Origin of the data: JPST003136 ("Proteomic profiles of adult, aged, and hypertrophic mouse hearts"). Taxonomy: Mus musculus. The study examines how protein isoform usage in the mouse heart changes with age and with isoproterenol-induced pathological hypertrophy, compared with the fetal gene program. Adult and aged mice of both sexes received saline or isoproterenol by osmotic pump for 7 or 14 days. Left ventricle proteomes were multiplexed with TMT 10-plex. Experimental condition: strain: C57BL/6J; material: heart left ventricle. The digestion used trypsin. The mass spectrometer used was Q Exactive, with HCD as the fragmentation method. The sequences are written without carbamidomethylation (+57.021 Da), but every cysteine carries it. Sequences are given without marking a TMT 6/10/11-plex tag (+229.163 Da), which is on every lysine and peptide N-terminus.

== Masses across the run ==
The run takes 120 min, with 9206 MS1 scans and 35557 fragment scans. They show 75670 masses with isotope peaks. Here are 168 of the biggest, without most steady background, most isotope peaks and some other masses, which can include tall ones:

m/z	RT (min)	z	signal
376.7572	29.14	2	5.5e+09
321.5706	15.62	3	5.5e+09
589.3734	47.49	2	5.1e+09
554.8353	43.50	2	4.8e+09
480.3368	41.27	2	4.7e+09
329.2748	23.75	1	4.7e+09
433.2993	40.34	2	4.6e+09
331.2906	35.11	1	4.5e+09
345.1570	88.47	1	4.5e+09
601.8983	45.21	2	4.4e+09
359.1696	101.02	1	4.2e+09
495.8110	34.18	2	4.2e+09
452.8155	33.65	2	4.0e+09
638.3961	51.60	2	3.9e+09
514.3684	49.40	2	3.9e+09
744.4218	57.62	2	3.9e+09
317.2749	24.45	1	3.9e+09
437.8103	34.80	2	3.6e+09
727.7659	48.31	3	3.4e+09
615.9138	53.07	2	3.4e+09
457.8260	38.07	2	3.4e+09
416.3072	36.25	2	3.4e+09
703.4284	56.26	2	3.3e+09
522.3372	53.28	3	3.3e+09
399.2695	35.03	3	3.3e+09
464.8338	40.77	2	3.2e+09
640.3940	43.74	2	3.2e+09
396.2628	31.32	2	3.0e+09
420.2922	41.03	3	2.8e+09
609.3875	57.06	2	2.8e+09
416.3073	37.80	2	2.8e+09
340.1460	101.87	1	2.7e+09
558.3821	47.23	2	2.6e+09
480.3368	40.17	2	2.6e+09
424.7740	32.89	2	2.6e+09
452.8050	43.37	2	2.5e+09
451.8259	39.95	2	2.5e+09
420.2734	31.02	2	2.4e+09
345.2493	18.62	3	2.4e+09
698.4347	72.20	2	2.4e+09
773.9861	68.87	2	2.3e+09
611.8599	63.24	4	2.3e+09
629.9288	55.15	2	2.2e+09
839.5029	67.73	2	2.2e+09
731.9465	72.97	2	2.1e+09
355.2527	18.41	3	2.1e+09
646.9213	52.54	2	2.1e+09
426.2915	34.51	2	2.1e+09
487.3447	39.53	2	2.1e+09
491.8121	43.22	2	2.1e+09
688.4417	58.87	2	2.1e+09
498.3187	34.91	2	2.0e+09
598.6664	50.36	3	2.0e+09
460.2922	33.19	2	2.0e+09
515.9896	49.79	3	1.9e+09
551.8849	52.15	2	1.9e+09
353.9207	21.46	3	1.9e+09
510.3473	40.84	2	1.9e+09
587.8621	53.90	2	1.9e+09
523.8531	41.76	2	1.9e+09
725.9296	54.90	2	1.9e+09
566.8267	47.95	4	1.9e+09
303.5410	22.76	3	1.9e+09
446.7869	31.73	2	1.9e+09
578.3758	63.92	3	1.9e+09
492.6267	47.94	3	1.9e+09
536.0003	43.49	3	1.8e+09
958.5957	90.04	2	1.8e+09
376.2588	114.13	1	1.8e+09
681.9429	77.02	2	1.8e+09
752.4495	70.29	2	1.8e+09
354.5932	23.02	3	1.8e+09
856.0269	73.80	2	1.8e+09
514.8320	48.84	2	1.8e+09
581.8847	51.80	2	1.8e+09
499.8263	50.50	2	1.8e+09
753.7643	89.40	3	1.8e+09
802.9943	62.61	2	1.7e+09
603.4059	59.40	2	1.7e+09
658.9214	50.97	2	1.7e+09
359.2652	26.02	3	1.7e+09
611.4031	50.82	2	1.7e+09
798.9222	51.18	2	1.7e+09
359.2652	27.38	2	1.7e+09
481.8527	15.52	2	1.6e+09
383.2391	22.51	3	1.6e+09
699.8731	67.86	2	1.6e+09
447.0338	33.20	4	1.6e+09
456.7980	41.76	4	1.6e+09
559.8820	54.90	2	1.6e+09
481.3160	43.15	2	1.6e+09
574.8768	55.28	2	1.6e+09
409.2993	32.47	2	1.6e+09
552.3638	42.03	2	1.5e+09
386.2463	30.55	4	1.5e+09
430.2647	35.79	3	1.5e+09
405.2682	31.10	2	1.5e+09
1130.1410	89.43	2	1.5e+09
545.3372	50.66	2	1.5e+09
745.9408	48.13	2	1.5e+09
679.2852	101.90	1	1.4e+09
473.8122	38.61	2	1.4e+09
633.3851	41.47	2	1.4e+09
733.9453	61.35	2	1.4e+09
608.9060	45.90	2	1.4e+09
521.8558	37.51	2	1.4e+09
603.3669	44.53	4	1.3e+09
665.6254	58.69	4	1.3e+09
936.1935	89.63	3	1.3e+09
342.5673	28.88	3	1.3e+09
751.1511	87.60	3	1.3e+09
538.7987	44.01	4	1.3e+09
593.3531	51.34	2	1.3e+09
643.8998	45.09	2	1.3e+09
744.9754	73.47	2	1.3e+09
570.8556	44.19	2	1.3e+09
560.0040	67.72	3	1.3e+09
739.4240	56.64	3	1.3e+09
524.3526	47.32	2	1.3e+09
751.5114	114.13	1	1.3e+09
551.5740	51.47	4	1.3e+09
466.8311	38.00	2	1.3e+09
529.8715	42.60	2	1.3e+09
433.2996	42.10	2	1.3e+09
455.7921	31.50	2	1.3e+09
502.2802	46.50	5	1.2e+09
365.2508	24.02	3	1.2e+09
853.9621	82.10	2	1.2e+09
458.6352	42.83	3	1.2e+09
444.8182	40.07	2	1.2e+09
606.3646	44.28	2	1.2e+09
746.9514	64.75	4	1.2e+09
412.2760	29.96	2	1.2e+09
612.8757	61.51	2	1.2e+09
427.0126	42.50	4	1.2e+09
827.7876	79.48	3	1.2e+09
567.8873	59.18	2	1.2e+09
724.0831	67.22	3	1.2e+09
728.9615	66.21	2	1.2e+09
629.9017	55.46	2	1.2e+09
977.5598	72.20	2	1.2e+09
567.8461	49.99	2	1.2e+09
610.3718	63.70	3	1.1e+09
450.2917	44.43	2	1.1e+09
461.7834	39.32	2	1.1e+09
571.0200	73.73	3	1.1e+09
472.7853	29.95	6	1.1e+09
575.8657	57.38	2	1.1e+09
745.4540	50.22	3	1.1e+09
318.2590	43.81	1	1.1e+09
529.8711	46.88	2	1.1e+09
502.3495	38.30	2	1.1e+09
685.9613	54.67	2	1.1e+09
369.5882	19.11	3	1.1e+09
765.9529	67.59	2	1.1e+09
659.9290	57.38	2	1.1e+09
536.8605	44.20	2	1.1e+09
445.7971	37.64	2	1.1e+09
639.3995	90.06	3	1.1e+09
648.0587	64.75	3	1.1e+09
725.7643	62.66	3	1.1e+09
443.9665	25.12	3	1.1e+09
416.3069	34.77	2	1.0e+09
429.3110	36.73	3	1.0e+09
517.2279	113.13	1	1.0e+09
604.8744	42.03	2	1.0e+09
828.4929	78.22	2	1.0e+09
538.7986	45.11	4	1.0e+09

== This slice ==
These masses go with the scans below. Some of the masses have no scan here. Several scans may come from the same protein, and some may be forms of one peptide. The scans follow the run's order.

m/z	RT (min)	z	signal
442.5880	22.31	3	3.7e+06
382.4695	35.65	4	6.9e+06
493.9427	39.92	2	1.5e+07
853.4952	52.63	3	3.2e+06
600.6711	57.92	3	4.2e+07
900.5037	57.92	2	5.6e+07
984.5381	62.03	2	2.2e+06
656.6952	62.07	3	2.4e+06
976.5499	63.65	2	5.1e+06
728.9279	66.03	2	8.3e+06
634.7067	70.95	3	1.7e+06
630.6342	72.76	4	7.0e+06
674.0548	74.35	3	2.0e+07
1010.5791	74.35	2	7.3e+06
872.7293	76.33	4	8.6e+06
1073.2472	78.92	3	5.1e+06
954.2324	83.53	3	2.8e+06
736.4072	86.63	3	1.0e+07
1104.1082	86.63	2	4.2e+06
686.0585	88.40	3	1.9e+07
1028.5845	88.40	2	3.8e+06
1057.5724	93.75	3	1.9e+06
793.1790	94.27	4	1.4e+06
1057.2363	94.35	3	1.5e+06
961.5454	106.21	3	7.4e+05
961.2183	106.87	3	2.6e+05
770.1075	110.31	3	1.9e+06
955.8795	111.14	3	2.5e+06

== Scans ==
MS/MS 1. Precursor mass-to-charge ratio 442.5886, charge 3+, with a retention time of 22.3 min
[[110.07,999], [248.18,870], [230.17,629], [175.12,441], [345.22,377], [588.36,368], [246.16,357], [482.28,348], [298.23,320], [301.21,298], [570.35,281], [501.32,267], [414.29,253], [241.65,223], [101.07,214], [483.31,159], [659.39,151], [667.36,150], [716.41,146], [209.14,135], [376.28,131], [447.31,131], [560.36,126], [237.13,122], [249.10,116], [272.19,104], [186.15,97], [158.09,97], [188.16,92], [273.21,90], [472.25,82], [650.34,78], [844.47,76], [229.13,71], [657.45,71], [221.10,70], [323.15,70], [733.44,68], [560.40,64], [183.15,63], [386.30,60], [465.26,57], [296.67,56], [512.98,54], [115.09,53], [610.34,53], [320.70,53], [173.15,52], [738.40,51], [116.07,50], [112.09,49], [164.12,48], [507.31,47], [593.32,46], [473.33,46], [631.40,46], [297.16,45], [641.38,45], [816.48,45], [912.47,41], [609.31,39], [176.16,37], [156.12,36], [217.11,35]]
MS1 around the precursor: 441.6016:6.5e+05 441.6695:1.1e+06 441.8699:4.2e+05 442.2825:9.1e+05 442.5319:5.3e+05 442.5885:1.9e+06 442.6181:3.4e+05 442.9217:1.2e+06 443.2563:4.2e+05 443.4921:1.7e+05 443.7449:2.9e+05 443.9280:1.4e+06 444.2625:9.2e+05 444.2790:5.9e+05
Matches: {"ALSSAGQHVAR": "99%"}
From: Basement membrane-specific heparan sulfate proteoglycan core protein (Hspg2, Q05793)
Matched peaks:
110.07,immonium H
230.17,tag ion
175.12,y1
345.22,y3
588.36,b4
246.16,y2
482.28,y4
301.21,b1
570.35,b4-H2O
501.32,b3
414.29,b2
241.65,y4++
101.07,immonium Q
483.31,b3-H2O
659.39,b5
667.36,y6
716.41,b6
209.14,HV-CO internal
560.36,a4
237.13,HV internal
158.09,y1-NH3
273.21,a1
650.34,y6-NH3
844.47,b7
229.13,y2-NH3
323.15,GQH internal
386.30,a2
465.26,y4-NH3
610.34,y5
738.40,y7
112.09,immonium R-NH3
593.32,y5-NH3
473.33,a3
631.40,a5
297.16,y5-NH3++
641.38,b5-H2O
816.48,a7
912.47,y9

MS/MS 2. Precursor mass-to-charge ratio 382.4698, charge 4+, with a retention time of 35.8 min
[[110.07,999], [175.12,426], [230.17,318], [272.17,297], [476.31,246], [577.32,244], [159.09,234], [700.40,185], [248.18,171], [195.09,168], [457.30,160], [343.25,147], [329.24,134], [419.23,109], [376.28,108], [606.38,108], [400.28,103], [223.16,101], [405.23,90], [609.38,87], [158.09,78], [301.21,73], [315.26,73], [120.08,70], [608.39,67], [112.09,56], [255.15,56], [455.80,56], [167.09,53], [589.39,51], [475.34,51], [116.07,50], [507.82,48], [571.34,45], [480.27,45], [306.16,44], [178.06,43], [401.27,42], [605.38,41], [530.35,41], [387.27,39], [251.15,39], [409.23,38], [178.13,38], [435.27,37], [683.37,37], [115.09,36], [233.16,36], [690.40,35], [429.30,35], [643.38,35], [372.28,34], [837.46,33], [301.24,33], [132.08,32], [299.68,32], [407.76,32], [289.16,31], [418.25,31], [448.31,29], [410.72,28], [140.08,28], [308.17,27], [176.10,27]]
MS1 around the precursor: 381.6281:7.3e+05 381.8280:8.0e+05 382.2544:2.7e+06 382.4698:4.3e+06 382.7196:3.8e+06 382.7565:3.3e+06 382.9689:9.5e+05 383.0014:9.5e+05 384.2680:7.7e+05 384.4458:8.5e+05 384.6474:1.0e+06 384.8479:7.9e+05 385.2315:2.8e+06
Matches: {"LNWGHIPAHPR": "99%"}
From: Basement membrane-specific heparan sulfate proteoglycan core protein (Hspg2, Q05793)
Matched peaks:
110.07,immonium H
175.12,y1
230.17,tag ion
272.17,y2
577.32,y5
159.09,immonium W
700.40,b4
195.09,GH internal
457.30,b2
343.25,b1
419.23,b5++
223.16,HI-CO internal
158.09,y1-NH3
315.26,a1
112.09,immonium R-NH3
255.15,y2-NH3
167.09,GH-CO internal
480.27,y4
306.16,PAH internal
251.15,HI internal
409.23,y3
683.37,b4-NH3
690.40,y6
429.30,a2
643.38,b3
837.46,b5
289.16,y5++
410.72,b5-NH3++
308.17,GHI internal

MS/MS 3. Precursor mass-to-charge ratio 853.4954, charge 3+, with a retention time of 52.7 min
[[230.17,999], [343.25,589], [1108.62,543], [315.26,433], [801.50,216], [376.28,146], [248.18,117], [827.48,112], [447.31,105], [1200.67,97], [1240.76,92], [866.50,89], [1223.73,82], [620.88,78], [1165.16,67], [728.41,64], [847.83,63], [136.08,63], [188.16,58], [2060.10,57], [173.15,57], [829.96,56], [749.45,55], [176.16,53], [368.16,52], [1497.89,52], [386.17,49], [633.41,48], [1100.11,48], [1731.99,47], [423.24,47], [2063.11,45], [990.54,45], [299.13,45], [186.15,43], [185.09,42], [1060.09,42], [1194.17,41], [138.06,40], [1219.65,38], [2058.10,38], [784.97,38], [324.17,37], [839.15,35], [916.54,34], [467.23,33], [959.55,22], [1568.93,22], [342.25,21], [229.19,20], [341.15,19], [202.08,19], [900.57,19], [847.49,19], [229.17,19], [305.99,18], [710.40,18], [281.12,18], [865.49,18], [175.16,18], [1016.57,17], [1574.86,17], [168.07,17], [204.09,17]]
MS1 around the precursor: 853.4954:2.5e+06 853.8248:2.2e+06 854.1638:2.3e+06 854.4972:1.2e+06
Matches: {"LPSNSVYAGTVPSRVPASVAK": "99%"}
From: Mitochondrial antiviral-signaling protein (Mavs, Q8VCF0)
Matched peaks:
230.17,tag ion
343.25,b1
1108.62,y20++
315.26,a1
801.50,y6
376.28,y1
827.48,b6
447.31,y2
1240.76,y10
866.50,y15++
1223.73,y10-NH3
620.88,y10++
728.41,b5
847.83,precursor-NH3+++
136.08,immonium Y
829.96,b14++
749.45,y13++
1497.89,y13
386.17,PSNS internal
633.41,y4
1100.11,y20-NH3++
1731.99,y15
990.54,b7
299.13,PSN internal
185.09,PS internal
1060.09,y19++
1219.65,b10
784.97,y14++
959.55,y17++
1568.93,y14
202.08,SN internal
900.57,y7
847.49,precursor-H2O+++
710.40,b5-H2O
281.12,PSN-H2O internal
1016.57,y18++

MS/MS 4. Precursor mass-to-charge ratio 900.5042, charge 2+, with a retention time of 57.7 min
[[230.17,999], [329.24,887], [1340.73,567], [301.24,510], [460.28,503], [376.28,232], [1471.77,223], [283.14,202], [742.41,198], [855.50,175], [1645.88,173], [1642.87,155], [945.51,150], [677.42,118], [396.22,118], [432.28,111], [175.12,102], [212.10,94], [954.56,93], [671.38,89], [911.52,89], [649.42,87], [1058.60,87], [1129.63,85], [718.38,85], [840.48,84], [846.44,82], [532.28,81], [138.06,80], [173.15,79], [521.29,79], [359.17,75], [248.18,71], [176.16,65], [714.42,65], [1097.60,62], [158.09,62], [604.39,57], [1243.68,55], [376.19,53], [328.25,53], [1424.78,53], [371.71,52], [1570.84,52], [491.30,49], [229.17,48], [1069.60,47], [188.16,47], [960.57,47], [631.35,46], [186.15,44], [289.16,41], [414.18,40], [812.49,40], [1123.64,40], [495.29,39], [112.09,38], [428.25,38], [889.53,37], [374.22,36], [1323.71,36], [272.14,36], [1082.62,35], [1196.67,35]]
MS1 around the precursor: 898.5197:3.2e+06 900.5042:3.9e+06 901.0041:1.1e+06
Matches: {"VMPNAIVQSVGVSGGR": "99%"}
From: Apoptosis-inducing factor 1, mitochondrial (Aifm1, Q9Z0X1)
Matched peaks:
230.17,tag ion
329.24,b1
1340.73,y14
301.24,a1
460.28,b2
1471.77,y15
283.14,PNA internal
742.41,b5
855.50,b6
945.51,y10
396.22,PNAI internal
432.28,a2
175.12,y1
212.10,PN internal
954.56,b7
671.38,b4
1058.60,y11
1129.63,y12
718.38,y8
846.44,y9
532.28,y6
521.29,y11-NH3++
359.17,y4-NH3
714.42,a5
158.09,y1-NH3
1243.68,y13
376.19,y4
631.35,y7
289.16,y3
414.18,MPNA internal
495.29,PNAIV internal
112.09,immonium R-NH3
428.25,IVQS internal
1323.71,y14-NH3
272.14,y3-NH3
1082.62,b8

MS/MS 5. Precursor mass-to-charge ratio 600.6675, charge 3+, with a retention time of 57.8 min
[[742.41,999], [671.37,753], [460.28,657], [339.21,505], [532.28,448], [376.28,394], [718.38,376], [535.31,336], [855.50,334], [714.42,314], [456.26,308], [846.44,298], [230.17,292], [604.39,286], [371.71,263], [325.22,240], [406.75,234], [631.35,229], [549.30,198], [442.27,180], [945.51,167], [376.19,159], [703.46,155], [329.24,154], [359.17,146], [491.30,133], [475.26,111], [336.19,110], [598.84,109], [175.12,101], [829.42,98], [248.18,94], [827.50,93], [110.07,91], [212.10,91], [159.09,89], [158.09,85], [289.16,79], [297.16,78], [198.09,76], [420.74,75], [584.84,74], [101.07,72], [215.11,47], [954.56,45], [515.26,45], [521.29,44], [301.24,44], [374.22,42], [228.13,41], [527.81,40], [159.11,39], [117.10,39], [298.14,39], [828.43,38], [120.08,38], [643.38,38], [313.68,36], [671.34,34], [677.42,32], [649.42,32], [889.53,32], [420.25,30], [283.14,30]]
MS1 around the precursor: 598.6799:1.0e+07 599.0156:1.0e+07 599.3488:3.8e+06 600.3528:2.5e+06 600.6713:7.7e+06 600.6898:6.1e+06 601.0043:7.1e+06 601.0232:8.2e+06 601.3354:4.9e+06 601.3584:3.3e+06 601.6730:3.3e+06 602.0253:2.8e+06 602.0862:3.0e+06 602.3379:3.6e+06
Same neutral mass as scan 4, in a different charge state and at about the same time. The peaks in common include scan 4's y1, y3, y4, y6, y7, y8, y9 and y10.
Matches: {"VMPNAIVQSVGVSGGR": "90%"}
From: Apoptosis-inducing factor 1, mitochondrial (Aifm1, Q9Z0X1)
Matched peaks:
742.41,b5
671.37,b4
460.28,b2
532.28,y6
718.38,y8
855.50,b6
714.42,a5
846.44,y9
230.17,tag ion
631.35,y7
442.27,b2-H2O
945.51,y10
376.19,y4
329.24,b1
359.17,y4-NH3
475.26,y5
175.12,y1
829.42,y9-NH3
827.50,a6
212.10,PN internal
158.09,y1-NH3
289.16,y3
101.07,immonium Q
215.11,y2-NH3
954.56,b7
515.26,y6-NH3
521.29,y11-NH3++
301.24,a1
228.13,VQ internal
828.43,y9-H2O
643.38,a4
283.14,PNA internal

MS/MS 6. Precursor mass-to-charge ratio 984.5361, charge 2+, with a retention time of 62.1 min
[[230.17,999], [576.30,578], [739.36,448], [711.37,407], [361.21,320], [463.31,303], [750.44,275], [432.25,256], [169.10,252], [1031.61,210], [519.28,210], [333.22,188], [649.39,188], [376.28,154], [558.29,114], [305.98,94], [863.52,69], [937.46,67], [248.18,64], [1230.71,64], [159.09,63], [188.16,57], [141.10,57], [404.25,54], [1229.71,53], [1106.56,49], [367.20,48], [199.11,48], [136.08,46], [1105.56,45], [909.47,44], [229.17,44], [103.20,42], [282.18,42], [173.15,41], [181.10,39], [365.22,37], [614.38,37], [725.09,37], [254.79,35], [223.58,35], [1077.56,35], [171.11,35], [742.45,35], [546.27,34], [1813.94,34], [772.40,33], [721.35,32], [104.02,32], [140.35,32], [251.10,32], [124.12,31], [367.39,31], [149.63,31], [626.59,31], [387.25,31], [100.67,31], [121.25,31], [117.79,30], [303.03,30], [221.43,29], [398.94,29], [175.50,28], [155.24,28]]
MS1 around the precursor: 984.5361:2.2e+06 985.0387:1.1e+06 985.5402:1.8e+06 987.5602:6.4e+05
Matches: {"MASGYPTPAITWSK": "99%"}
From: Basement membrane-specific heparan sulfate proteoglycan core protein (Hspg2, Q05793)
Matched peaks:
230.17,tag ion
576.30,b4
739.36,b5
711.37,a5
361.21,b1
463.31,y2
750.44,y4
432.25,b2
169.10,PA internal
1031.61,y7
519.28,b3
333.22,a1
649.39,y3
376.28,y1
558.29,b4-H2O
863.52,y5
937.46,b7
1230.71,y9 isotope
159.09,immonium W
141.10,PA-CO internal
404.25,a2
1229.71,y9
1106.56,b9 isotope
367.20,PTPA internal
199.11,PT internal
136.08,immonium Y
1105.56,b9
909.47,a7
282.18,PAI internal
181.10,PT-H2O internal
1077.56,a9
171.11,PT-CO internal
721.35,b5-H2O

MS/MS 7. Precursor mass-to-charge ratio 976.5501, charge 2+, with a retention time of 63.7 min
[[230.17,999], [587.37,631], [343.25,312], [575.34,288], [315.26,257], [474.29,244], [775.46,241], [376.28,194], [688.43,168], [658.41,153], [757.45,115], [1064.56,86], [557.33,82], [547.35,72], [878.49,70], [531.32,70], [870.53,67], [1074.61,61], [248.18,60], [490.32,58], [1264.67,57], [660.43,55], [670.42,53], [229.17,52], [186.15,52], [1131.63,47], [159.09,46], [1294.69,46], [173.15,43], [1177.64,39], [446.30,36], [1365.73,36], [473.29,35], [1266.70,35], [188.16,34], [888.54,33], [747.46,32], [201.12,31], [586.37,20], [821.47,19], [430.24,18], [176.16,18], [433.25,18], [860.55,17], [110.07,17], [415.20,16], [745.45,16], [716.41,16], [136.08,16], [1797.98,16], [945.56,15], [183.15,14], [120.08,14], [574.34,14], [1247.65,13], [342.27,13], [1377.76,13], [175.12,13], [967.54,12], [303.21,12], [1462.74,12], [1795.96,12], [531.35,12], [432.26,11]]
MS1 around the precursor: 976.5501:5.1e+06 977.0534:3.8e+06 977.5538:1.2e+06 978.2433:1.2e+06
Matches: {"IMTISIGEGYAPNK": "99%"}
From: Plakophilin-2 (Pkp2, Q9CQ73)
Matched peaks:
230.17,tag ion
587.37,y3
343.25,b1
575.34,b3
315.26,a1
474.29,b2
775.46,b5
376.28,y1
688.43,b4
658.41,y4
757.45,b5-H2O
1064.56,y8
557.33,b3-H2O
547.35,a3
878.49,y6
870.53,b6-H2O
1074.61,b8
490.32,y2
1264.67,y10
660.43,a4
670.42,b4-H2O
1131.63,b9
1294.69,b10
1177.64,y9
446.30,a2
1365.73,b11
473.29,y2-NH3
1266.70,a10
888.54,b6
747.46,a5
201.12,IS internal
821.47,y5
860.55,a6
136.08,immonium Y
945.56,b7
1247.65,y10-NH3
1377.76,y11
967.54,precursor-H2O++

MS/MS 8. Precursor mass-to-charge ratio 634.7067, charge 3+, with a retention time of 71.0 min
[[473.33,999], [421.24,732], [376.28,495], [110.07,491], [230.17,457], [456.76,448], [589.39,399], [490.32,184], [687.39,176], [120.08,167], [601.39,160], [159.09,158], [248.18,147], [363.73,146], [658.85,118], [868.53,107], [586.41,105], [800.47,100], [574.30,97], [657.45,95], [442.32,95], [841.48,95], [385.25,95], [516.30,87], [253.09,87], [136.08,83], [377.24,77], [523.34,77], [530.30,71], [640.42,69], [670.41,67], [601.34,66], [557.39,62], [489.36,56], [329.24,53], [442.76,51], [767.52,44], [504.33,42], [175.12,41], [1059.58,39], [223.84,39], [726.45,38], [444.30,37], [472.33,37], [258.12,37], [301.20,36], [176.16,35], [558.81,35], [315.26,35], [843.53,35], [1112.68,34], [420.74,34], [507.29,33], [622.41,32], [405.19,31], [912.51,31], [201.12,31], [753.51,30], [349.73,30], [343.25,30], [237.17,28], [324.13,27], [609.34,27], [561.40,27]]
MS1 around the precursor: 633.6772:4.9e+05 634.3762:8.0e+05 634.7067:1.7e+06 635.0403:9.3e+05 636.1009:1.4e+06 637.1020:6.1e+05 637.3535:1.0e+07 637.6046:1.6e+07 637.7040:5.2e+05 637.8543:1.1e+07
Matches: {"FLVHDAFWALPK": "99%"}
From: Basement membrane-specific heparan sulfate proteoglycan core protein (Hspg2, Q05793)
Matched peaks:
473.33,y2
421.24,b5++
376.28,y1
110.07,immonium H
230.17,tag ion
456.76,b6++
589.39,b3
490.32,b2
120.08,immonium F
159.09,immonium W
363.73,b4++
658.85,b9++
586.41,y3
657.45,y4
841.48,b5
253.09,HD internal
377.24,b1
530.30,b7++
640.42,y4-NH3
1059.58,b7
726.45,b4
258.12,WA internal
843.53,y5
405.19,AFW internal
912.51,b6
237.17,y2++
324.13,HDA internal
561.40,a3

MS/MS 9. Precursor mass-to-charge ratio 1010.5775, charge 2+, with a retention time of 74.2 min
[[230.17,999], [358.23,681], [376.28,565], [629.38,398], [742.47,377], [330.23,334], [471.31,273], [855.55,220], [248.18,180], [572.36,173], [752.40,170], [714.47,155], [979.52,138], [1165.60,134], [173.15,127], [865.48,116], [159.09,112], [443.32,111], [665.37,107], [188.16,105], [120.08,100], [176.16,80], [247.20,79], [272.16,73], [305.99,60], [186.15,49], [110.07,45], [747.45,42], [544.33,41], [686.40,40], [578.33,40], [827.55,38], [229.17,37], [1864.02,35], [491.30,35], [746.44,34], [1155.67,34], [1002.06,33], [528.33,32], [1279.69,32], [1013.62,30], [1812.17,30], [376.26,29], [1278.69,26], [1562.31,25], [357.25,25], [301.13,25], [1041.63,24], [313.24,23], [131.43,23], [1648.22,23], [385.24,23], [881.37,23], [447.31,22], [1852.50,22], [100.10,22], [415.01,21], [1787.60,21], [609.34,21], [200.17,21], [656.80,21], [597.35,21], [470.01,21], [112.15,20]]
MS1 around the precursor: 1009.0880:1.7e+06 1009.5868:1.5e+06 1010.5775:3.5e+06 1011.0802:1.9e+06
Matches: {"QITGLLWNLSSSDK": "99%"}
From: Plakophilin-2 (Pkp2, Q9CQ73)
Matched peaks:
230.17,tag ion
358.23,b1
376.28,y1
629.38,b4
742.47,b5
330.23,a1
471.31,b2
855.55,b6
572.36,b3
752.40,y5
714.47,a5
979.52,y7
1165.60,y8
865.48,y6
159.09,immonium W
443.32,a2
665.37,y4
272.16,ITG internal
578.33,y3
827.55,a6
491.30,y2
1155.67,b8
1002.06,precursor-NH3++
1279.69,y9 isotope
1278.69,y9
301.13,WN internal
1041.63,b7
385.24,ITGL internal

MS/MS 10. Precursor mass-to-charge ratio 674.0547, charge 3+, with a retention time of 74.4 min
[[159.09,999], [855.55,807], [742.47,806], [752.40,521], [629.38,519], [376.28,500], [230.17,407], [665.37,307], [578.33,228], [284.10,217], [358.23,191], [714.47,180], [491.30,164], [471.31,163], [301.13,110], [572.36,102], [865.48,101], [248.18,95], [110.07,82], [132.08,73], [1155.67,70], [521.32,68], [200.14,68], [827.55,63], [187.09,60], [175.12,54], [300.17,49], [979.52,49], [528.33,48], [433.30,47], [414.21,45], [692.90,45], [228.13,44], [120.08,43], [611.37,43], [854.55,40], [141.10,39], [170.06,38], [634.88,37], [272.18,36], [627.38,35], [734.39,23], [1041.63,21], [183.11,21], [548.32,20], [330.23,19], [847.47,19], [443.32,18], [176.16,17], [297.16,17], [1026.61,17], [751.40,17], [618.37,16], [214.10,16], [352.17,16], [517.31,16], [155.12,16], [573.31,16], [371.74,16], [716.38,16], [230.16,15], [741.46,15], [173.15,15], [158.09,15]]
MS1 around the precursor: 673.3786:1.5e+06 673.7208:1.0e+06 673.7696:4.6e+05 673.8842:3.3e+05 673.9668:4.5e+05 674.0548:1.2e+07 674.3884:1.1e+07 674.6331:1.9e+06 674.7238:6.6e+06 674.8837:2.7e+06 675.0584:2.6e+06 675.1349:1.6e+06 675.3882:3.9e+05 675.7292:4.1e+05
Same neutral mass as scan 9, in a different charge state and at about the same time. Recurring here: that scan's b8, y1, y2, y3, y4, y5, y6 and y7.
Matches: {"QITGLLWNLSSSDK": "99%"}
From: Plakophilin-2 (Pkp2, Q9CQ73)
Matched peaks:
159.09,immonium W
855.55,b6
742.47,b5
752.40,y5
629.38,b4
376.28,y1
230.17,tag ion
665.37,y4
578.33,y3
358.23,b1
714.47,a5
491.30,y2
471.31,b2
301.13,WN internal
572.36,b3
865.48,y6
1155.67,b8
200.14,NL-CO internal
827.55,a6
300.17,LW internal
979.52,y7
414.21,LWN internal
228.13,NL internal
611.37,b4-H2O
272.18,LW-CO internal
734.39,y5-H2O
1041.63,b7
330.23,a1
847.47,y6-H2O
443.32,a2

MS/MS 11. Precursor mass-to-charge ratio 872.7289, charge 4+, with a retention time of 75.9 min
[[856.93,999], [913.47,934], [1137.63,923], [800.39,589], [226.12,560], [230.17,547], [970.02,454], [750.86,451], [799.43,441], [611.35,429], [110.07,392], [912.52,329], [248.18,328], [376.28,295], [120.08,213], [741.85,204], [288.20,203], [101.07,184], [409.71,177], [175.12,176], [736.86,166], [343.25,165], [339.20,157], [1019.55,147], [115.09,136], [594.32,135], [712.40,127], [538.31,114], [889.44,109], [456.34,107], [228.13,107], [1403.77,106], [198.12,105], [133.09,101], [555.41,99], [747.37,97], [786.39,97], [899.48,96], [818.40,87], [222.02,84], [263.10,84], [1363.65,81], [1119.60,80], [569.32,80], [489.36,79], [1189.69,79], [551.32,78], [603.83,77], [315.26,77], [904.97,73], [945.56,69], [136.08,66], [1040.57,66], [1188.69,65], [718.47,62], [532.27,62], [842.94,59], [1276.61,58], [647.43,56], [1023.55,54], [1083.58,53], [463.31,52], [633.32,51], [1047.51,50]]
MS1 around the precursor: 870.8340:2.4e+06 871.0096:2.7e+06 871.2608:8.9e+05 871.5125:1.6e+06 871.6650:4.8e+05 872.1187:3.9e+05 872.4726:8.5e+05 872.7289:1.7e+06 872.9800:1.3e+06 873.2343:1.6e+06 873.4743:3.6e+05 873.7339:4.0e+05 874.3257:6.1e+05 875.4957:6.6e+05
Matches: {"CAATNAAGTTQSHVLLLVQALPQISTPPEIR with an M+1 precursor": "98%"}
From: Basement membrane-specific heparan sulfate proteoglycan core protein (Hspg2, Q05793)
Matched peaks:
856.93,b15++
913.47,b16++
1137.63,y10
800.39,b14++
226.12,PQ internal
230.17,tag ion
970.02,b17++
750.86,b13++
799.43,y7
611.35,y5
110.07,immonium H
912.52,y8
741.85,b13-H2O++
288.20,y2
101.07,immonium Q
175.12,y1
339.20,LPQ internal
1019.55,b18++
594.32,y5-NH3
712.40,y6
889.44,b7
228.13,VQ internal
198.12,PQ-CO internal
747.37,b5
818.40,b6
1363.65,b12
569.32,y10++
904.97,b16-NH3++
1040.57,y9
532.27,b3
1276.61,b11
1023.55,y9-NH3
1083.58,b19++
633.32,b4
1047.51,b9

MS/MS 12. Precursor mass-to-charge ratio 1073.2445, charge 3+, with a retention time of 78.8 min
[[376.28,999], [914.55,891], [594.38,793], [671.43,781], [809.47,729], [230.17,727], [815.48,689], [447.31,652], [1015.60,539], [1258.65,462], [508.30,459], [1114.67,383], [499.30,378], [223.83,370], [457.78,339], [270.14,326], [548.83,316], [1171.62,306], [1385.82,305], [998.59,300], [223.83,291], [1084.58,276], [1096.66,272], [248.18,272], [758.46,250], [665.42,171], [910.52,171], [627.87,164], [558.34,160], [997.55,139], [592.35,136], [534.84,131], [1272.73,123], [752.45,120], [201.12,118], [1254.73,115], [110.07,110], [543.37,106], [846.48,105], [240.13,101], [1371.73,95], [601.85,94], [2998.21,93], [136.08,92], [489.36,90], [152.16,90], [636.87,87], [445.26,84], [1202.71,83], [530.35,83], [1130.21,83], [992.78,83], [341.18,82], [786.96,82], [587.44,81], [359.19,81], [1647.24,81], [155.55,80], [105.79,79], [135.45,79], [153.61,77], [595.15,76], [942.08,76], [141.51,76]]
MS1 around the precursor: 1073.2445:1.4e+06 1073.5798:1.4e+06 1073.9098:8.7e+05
Matches: {"TNLLSGVTVSALSADTSLSSSSTGSAFAK": "99%"}
From: Mitochondrial antiviral-signaling protein (Mavs, Q8VCF0)
Matched peaks:
376.28,y1
914.55,b7
594.38,y3
671.43,b4
809.47,y6
230.17,tag ion
815.48,b6
447.31,y2
1015.60,b8
1258.65,y11
1114.67,b9
1171.62,y10
1385.82,b12
1084.58,y9
1096.66,b9-H2O
758.46,b5
665.42,y4
910.52,y7
558.34,b3
997.55,y8
1272.73,b11
752.45,y5
201.12,LS internal
1254.73,b11-H2O
1371.73,y12
445.26,b2
530.35,a3
359.19,TVSA internal

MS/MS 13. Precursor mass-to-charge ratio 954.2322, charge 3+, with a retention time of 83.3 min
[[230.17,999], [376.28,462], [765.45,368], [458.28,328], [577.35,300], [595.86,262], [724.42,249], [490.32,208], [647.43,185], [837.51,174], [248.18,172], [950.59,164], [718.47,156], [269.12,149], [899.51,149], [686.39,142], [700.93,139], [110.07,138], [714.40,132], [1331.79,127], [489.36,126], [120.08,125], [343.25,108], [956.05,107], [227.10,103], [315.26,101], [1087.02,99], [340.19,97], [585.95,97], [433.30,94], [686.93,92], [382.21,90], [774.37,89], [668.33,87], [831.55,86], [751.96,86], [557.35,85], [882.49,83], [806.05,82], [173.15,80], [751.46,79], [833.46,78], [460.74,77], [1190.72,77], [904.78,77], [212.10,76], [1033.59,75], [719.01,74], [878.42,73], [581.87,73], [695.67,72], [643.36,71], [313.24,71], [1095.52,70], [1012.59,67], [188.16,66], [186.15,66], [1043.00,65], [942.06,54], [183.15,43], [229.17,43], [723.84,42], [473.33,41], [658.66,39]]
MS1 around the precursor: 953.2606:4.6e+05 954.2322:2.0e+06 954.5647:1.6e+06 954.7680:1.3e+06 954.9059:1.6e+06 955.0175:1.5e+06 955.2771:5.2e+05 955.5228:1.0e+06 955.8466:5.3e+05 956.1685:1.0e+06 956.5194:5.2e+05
Matches: {"LDVEFKPLEPNGILLFSGGK": "99%"}
From: Basement membrane-specific heparan sulfate proteoglycan core protein (Hspg2, Q05793)
Matched peaks:
230.17,tag ion
376.28,y1
765.45,b9++
458.28,b2
577.35,y4
595.86,b6++
724.42,y5
490.32,y3
837.51,y6
950.59,y7
269.12,PNG internal
899.51,b12++
686.39,b4
700.93,b8++
1331.79,y11
120.08,immonium F
343.25,b1
956.05,b13++
227.10,EP internal
315.26,a1
340.19,PLE internal
433.30,y2
382.21,PNGI internal
557.35,b3
833.46,b5
1190.72,b6
212.10,PN internal
1012.59,b14++

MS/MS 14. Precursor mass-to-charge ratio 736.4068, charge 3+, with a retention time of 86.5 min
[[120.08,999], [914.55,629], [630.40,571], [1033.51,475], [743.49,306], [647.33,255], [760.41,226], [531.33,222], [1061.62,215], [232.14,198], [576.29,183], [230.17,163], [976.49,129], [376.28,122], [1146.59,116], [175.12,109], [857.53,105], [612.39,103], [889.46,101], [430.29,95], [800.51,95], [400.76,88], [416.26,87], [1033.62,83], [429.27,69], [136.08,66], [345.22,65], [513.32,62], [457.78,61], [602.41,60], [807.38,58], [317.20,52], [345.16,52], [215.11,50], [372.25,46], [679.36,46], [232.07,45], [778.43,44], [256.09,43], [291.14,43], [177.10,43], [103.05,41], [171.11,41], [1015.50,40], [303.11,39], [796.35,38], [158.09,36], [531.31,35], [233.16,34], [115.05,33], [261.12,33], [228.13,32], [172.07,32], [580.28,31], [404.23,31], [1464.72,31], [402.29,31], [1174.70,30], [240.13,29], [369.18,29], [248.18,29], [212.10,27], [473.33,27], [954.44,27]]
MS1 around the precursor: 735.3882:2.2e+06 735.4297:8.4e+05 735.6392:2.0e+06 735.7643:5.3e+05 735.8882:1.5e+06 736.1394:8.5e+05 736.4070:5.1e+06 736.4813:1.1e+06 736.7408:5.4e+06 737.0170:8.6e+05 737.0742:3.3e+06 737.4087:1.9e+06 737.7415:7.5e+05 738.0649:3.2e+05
Matches: {"SITVIGGGFLGSELACALGR": "99%"}
From: Apoptosis-inducing factor 1, mitochondrial (Aifm1, Q9Z0X1)
Matched peaks:
120.08,immonium F
914.55,b8
630.40,b4
1033.51,y10
743.49,b5
647.33,y6
760.41,y7
531.33,b3
1061.62,b9
232.14,y2
576.29,y5
230.17,tag ion
976.49,y9
1146.59,y11
175.12,y1
857.53,b7
612.39,b4-H2O
889.46,y8
430.29,b2
800.51,b6
416.26,y4
1033.62,a9
345.22,y3
513.32,b3-H2O
602.41,a4
317.20,b1
345.16,LAC internal
215.11,y2-NH3
232.07,AC internal
171.11,IG internal
1015.50,y10-H2O
303.11,ACA internal
158.09,y1-NH3
115.05,GG internal
228.13,IGG internal
172.07,GGG internal
1464.72,y15
402.29,a2
1174.70,b10

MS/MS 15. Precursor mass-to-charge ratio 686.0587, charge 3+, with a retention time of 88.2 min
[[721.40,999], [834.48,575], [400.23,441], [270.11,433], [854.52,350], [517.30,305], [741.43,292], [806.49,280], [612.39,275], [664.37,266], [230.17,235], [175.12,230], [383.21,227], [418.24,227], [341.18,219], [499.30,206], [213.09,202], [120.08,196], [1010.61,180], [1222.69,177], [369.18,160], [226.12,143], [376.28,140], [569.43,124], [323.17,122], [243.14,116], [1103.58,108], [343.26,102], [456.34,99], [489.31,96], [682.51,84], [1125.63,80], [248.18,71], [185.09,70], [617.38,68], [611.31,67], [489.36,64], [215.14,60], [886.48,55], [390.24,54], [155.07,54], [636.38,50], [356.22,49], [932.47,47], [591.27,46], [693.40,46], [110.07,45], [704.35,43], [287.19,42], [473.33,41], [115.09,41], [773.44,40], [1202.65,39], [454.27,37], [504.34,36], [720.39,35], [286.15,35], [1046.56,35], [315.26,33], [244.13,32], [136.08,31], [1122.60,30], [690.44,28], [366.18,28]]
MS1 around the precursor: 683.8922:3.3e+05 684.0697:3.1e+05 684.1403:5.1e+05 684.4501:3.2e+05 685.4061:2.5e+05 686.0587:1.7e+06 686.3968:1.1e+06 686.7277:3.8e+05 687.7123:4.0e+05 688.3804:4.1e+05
Matches: {"GMVFGIPDGVLELVPQR": "90%"}
From: Basement membrane-specific heparan sulfate proteoglycan core protein (Hspg2, Q05793)
Matched peaks:
721.40,b5
834.48,b6
400.23,y3
270.11,PDG internal
854.52,y7
517.30,b3
741.43,y6
806.49,a6
612.39,y5
664.37,b4
230.17,tag ion
175.12,y1
383.21,y3-NH3
418.24,b2
499.30,y4
213.09,PD internal
120.08,immonium F
1010.61,y9
1222.69,y11
369.18,PDGV internal
226.12,PQ internal
243.14,LE internal
1103.58,b9
489.31,a3
1125.63,y10
185.09,PD-CO internal
611.31,PDGVLE internal
215.14,LE-CO internal
390.24,a2
636.38,a4
356.22,LEL internal
693.40,a5
287.19,b1
1202.65,b10
286.15,y2-NH3
1046.56,b8

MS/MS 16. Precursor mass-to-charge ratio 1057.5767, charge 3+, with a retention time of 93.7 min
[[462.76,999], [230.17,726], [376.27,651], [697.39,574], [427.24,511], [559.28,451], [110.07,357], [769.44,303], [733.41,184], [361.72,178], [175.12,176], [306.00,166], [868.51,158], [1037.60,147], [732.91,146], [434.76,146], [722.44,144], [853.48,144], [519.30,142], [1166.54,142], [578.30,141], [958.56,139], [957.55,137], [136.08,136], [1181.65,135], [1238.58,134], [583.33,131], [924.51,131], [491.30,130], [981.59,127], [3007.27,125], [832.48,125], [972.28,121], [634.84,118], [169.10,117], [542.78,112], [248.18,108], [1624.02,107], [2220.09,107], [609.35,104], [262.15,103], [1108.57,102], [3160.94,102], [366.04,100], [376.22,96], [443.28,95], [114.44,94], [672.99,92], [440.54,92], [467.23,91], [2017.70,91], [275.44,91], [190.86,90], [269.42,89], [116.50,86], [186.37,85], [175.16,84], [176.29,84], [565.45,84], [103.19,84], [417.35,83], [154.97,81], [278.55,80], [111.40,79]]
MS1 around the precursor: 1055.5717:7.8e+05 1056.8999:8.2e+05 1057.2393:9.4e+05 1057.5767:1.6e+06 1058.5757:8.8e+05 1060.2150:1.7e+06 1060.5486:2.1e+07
Matches: {"EHLLMALAGIDALLIQASYTQQPAESR with an M+2 precursor": "90%"}
From: Basement membrane-specific heparan sulfate proteoglycan core protein (Hspg2, Q05793)
Matched peaks:
462.76,b6++
230.17,tag ion
697.39,b11++
427.24,b5++
559.28,y5
110.07,immonium H
733.41,b12++ isotope
361.72,b4++
175.12,y1
1037.60,b7
732.91,b12++
722.44,b4
853.48,b5
519.30,b7++
1166.54,y10
957.55,b16-H2O++
136.08,immonium Y
583.33,b9++
924.51,b6
169.10,PA internal
609.35,b3
262.15,y2

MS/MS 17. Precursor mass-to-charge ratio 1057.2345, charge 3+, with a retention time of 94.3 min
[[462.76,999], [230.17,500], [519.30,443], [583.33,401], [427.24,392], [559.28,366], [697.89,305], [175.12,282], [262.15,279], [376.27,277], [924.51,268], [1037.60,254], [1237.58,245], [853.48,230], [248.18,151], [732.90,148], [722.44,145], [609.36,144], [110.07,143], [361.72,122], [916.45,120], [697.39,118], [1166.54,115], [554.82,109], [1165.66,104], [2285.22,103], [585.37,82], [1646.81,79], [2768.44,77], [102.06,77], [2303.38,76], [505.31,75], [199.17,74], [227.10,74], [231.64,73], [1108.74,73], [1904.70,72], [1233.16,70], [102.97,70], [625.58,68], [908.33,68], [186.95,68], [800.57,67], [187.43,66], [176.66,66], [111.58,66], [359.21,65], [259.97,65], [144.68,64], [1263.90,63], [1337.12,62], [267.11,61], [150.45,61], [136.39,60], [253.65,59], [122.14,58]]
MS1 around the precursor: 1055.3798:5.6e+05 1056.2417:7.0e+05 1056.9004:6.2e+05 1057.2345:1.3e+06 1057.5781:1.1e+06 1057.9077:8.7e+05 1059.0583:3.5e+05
Matches: {"EHLLMALAGIDALLIQASYTQQPAESR with an M+1 precursor": "90%", "EHLLMALAGIDALLIQ[+0.9840]ASYTQQPAESR": "10%"}
The 1 Da shift has two readings: isotope or deamidation.
From: Basement membrane-specific heparan sulfate proteoglycan core protein (Hspg2, Q05793)
Matched peaks (best match):
462.76,b6++
230.17,tag ion
519.30,b7++
583.33,b9++
427.24,b5++
559.28,y5
697.89,b11++ isotope
175.12,y1
262.15,y2
924.51,b6
1037.60,b7
1237.58,y11
853.48,b5
732.90,b12++
722.44,b4
609.36,b3
110.07,immonium H
361.72,b4++
916.45,y8
697.39,b11++
1166.54,y10
554.82,b8++
1165.66,b9
102.06,immonium E
1233.16,b21-NH3++
359.21,b1

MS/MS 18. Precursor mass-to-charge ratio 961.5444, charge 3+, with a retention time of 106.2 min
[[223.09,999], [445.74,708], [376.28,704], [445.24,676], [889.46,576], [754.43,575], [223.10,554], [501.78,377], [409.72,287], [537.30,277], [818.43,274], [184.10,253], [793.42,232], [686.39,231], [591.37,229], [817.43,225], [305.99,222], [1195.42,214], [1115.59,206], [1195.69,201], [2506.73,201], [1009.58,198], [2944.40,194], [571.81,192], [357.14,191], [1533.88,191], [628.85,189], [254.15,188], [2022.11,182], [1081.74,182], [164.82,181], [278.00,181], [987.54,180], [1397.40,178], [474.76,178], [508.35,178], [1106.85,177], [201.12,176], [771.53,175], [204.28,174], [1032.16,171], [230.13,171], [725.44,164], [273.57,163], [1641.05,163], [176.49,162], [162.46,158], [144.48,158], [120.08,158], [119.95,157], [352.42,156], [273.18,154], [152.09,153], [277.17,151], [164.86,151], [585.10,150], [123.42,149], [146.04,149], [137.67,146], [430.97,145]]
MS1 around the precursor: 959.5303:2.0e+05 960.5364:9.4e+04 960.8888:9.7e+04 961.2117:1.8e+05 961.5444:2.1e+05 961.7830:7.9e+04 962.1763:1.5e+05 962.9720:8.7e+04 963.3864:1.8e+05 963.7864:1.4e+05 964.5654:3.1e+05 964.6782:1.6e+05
Matches: {"AEM[+15.9949]LQALASLEAVLLQTVYNTK with an M+2 precursor": "90%"}
From: Basement membrane-specific heparan sulfate proteoglycan core protein (Hspg2, Q05793)
Matched peaks:
376.28,y1
889.46,b6
754.43,y4
818.43,b5
591.37,y3
1195.69,y8

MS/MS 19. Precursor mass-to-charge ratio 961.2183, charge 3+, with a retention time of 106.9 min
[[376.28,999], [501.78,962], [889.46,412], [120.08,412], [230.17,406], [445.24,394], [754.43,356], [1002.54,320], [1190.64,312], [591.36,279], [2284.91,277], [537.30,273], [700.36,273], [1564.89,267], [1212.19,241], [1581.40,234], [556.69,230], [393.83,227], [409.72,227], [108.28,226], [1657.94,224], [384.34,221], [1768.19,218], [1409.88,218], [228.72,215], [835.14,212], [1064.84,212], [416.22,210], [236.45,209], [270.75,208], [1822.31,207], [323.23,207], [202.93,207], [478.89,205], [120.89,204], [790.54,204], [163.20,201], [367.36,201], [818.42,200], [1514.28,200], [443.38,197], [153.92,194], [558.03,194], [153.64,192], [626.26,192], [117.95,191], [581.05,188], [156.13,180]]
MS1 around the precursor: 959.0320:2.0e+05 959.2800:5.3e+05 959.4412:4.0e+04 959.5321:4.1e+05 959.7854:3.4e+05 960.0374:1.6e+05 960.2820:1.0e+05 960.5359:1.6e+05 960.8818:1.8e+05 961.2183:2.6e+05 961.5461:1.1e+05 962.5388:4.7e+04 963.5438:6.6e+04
Matches: {"AEM[+15.9949]LQALASLEAVLLQTVYNTK with an M+1 precursor": "90%"}
From: Basement membrane-specific heparan sulfate proteoglycan core protein (Hspg2, Q05793)
Matched peaks:
376.28,y1
889.46,b6
230.17,tag ion
754.43,y4
1002.54,b7
591.36,y3
818.42,b5

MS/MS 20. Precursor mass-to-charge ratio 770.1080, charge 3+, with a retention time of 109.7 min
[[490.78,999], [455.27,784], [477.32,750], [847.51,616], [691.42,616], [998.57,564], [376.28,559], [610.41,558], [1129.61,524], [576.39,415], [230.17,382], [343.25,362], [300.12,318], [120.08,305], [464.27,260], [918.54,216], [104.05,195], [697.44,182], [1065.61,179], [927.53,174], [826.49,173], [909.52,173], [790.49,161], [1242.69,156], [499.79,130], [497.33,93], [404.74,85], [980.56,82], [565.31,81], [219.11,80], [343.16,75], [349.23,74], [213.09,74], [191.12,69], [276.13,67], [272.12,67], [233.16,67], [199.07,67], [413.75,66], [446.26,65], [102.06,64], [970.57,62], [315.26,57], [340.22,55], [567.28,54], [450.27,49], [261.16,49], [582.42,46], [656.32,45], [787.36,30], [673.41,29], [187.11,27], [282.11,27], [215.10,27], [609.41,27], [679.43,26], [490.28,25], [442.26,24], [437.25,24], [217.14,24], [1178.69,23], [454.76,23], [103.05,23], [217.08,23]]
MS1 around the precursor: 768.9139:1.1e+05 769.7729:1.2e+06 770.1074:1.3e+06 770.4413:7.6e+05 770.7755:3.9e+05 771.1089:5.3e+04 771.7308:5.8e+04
Matches: not identified
A peptide near this m/z would explain some peaks: LPGISETAMIFAGVDVTK (3+), giving y1 376.28, y2 477.32, b3 497.33, y3 576.39, b4 610.41, y4 691.42, b5 697.44, y5 790.49, b6 826.49, y6 847.51, y7 918.54, b7 927.53, b8 998.57, y8 1065.61, b9 1129.61, y9 1178.69, b10 1242.69

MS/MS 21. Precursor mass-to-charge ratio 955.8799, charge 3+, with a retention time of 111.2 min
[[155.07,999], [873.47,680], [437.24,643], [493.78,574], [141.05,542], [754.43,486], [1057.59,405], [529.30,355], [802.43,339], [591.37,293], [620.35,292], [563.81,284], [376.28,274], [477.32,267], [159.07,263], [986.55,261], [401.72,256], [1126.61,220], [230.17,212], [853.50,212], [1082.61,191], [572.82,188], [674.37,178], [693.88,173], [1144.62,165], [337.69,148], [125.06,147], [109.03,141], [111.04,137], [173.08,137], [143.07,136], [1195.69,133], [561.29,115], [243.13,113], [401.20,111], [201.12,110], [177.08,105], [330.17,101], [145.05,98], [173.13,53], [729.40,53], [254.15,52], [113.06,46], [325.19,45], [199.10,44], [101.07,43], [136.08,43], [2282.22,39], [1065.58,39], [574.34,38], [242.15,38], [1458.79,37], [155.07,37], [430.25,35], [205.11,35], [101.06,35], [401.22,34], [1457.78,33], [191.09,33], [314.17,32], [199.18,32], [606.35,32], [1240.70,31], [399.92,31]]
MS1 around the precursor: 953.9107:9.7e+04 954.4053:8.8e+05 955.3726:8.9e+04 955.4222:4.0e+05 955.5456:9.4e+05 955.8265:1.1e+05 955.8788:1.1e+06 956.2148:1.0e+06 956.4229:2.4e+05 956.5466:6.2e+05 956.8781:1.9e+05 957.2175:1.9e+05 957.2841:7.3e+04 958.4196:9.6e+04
Matches: {"AEMLQALASLEAVLLQTVYNTK with an M+1 precursor": "99%"}
From: Basement membrane-specific heparan sulfate proteoglycan core protein (Hspg2, Q05793)
Matched peaks:
873.47,b6
754.43,y4
1057.59,b8
802.43,b5
591.37,y3
376.28,y1
477.32,y2
986.55,b7
1126.61,b9-H2O
230.17,tag ion
853.50,y5
1082.61,y7
674.37,b4
1144.62,b9
1195.69,y8
561.29,b3
401.20,ASLE internal
330.17,SLE internal
101.07,immonium Q
136.08,immonium Y
1065.58,y7-NH3
574.34,y3-NH3
1458.79,b12 isotope
430.25,b2
1457.78,b12
314.17,LEA internal

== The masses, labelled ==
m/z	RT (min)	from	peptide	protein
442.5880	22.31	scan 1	ALSSAGQHVAR	Hspg2
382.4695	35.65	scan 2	LNWGHIPAHPR	Hspg2
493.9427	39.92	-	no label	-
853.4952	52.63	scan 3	LPSNSVYAGTVPSRVPASVAK	Mavs
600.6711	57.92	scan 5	VMPNAIVQSVGVSGGR	Aifm1
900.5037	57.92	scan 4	VMPNAIVQSVGVSGGR	Aifm1
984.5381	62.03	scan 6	MASGYPTPAITWSK	Hspg2
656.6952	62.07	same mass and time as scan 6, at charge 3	MASGYPTPAITWSK	Hspg2
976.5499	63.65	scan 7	IMTISIGEGYAPNK	Pkp2
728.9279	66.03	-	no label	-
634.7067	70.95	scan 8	FLVHDAFWALPK	Hspg2
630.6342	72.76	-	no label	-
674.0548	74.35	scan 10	QITGLLWNLSSSDK	Pkp2
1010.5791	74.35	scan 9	QITGLLWNLSSSDK	Pkp2
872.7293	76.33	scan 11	CAATNAAGTTQSHVLLLVQALPQISTPPEIR with an M+1 precursor	Hspg2
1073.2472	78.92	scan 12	TNLLSGVTVSALSADTSLSSSSTGSAFAK	Mavs
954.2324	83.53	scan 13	LDVEFKPLEPNGILLFSGGK	Hspg2
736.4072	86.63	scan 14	SITVIGGGFLGSELACALGR	Aifm1
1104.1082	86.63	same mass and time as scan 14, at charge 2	SITVIGGGFLGSELACALGR	Aifm1
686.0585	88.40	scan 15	GMVFGIPDGVLELVPQR	Hspg2
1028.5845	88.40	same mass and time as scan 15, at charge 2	GMVFGIPDGVLELVPQR	Hspg2
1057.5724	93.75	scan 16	EHLLMALAGIDALLIQASYTQQPAESR with an M+2 precursor	Hspg2
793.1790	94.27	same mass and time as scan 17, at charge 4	EHLLMALAGIDALLIQASYTQQPAESR with an M+1 precursor	Hspg2
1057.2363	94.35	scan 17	EHLLMALAGIDALLIQASYTQQPAESR with an M+1 precursor	Hspg2
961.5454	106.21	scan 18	AEM[+15.9949]LQALASLEAVLLQTVYNTK with an M+2 precursor	Hspg2
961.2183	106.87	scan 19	AEM[+15.9949]LQALASLEAVLLQTVYNTK with an M+1 precursor	Hspg2
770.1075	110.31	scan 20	no label	-
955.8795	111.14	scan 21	AEMLQALASLEAVLLQTVYNTK with an M+1 precursor	Hspg2

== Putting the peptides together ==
- Scans 1, 2, 6, 8, 11, 13, 15, 16, 17, 18, 19 and 21: 9 peptides of Basement membrane-specific heparan sulfate proteoglycan core protein (Hspg2, Q05793). These scans cover residues 442-452, 486-502, 589-600, 680-701, 1075-1101, 1934-1944, 2876-2906, 2918-2931 and 3270-3289 of its 3707 residues.
- Scans 3 and 12: 2 peptides of Mitochondrial antiviral-signaling protein (Mavs, Q8VCF0). These scans cover residues 235-263 and 326-346 of its 503 residues.
- Scans 4, 5 and 14: 2 peptides of Apoptosis-inducing factor 1, mitochondrial (Aifm1, Q9Z0X1). These scans cover residues 301-320 and 362-377 of its 612 residues.
- Scans 7, 9 and 10: 2 peptides of Plakophilin-2 (Pkp2, Q9CQ73). These scans cover residues 415-428 and 736-749 of its 795 residues.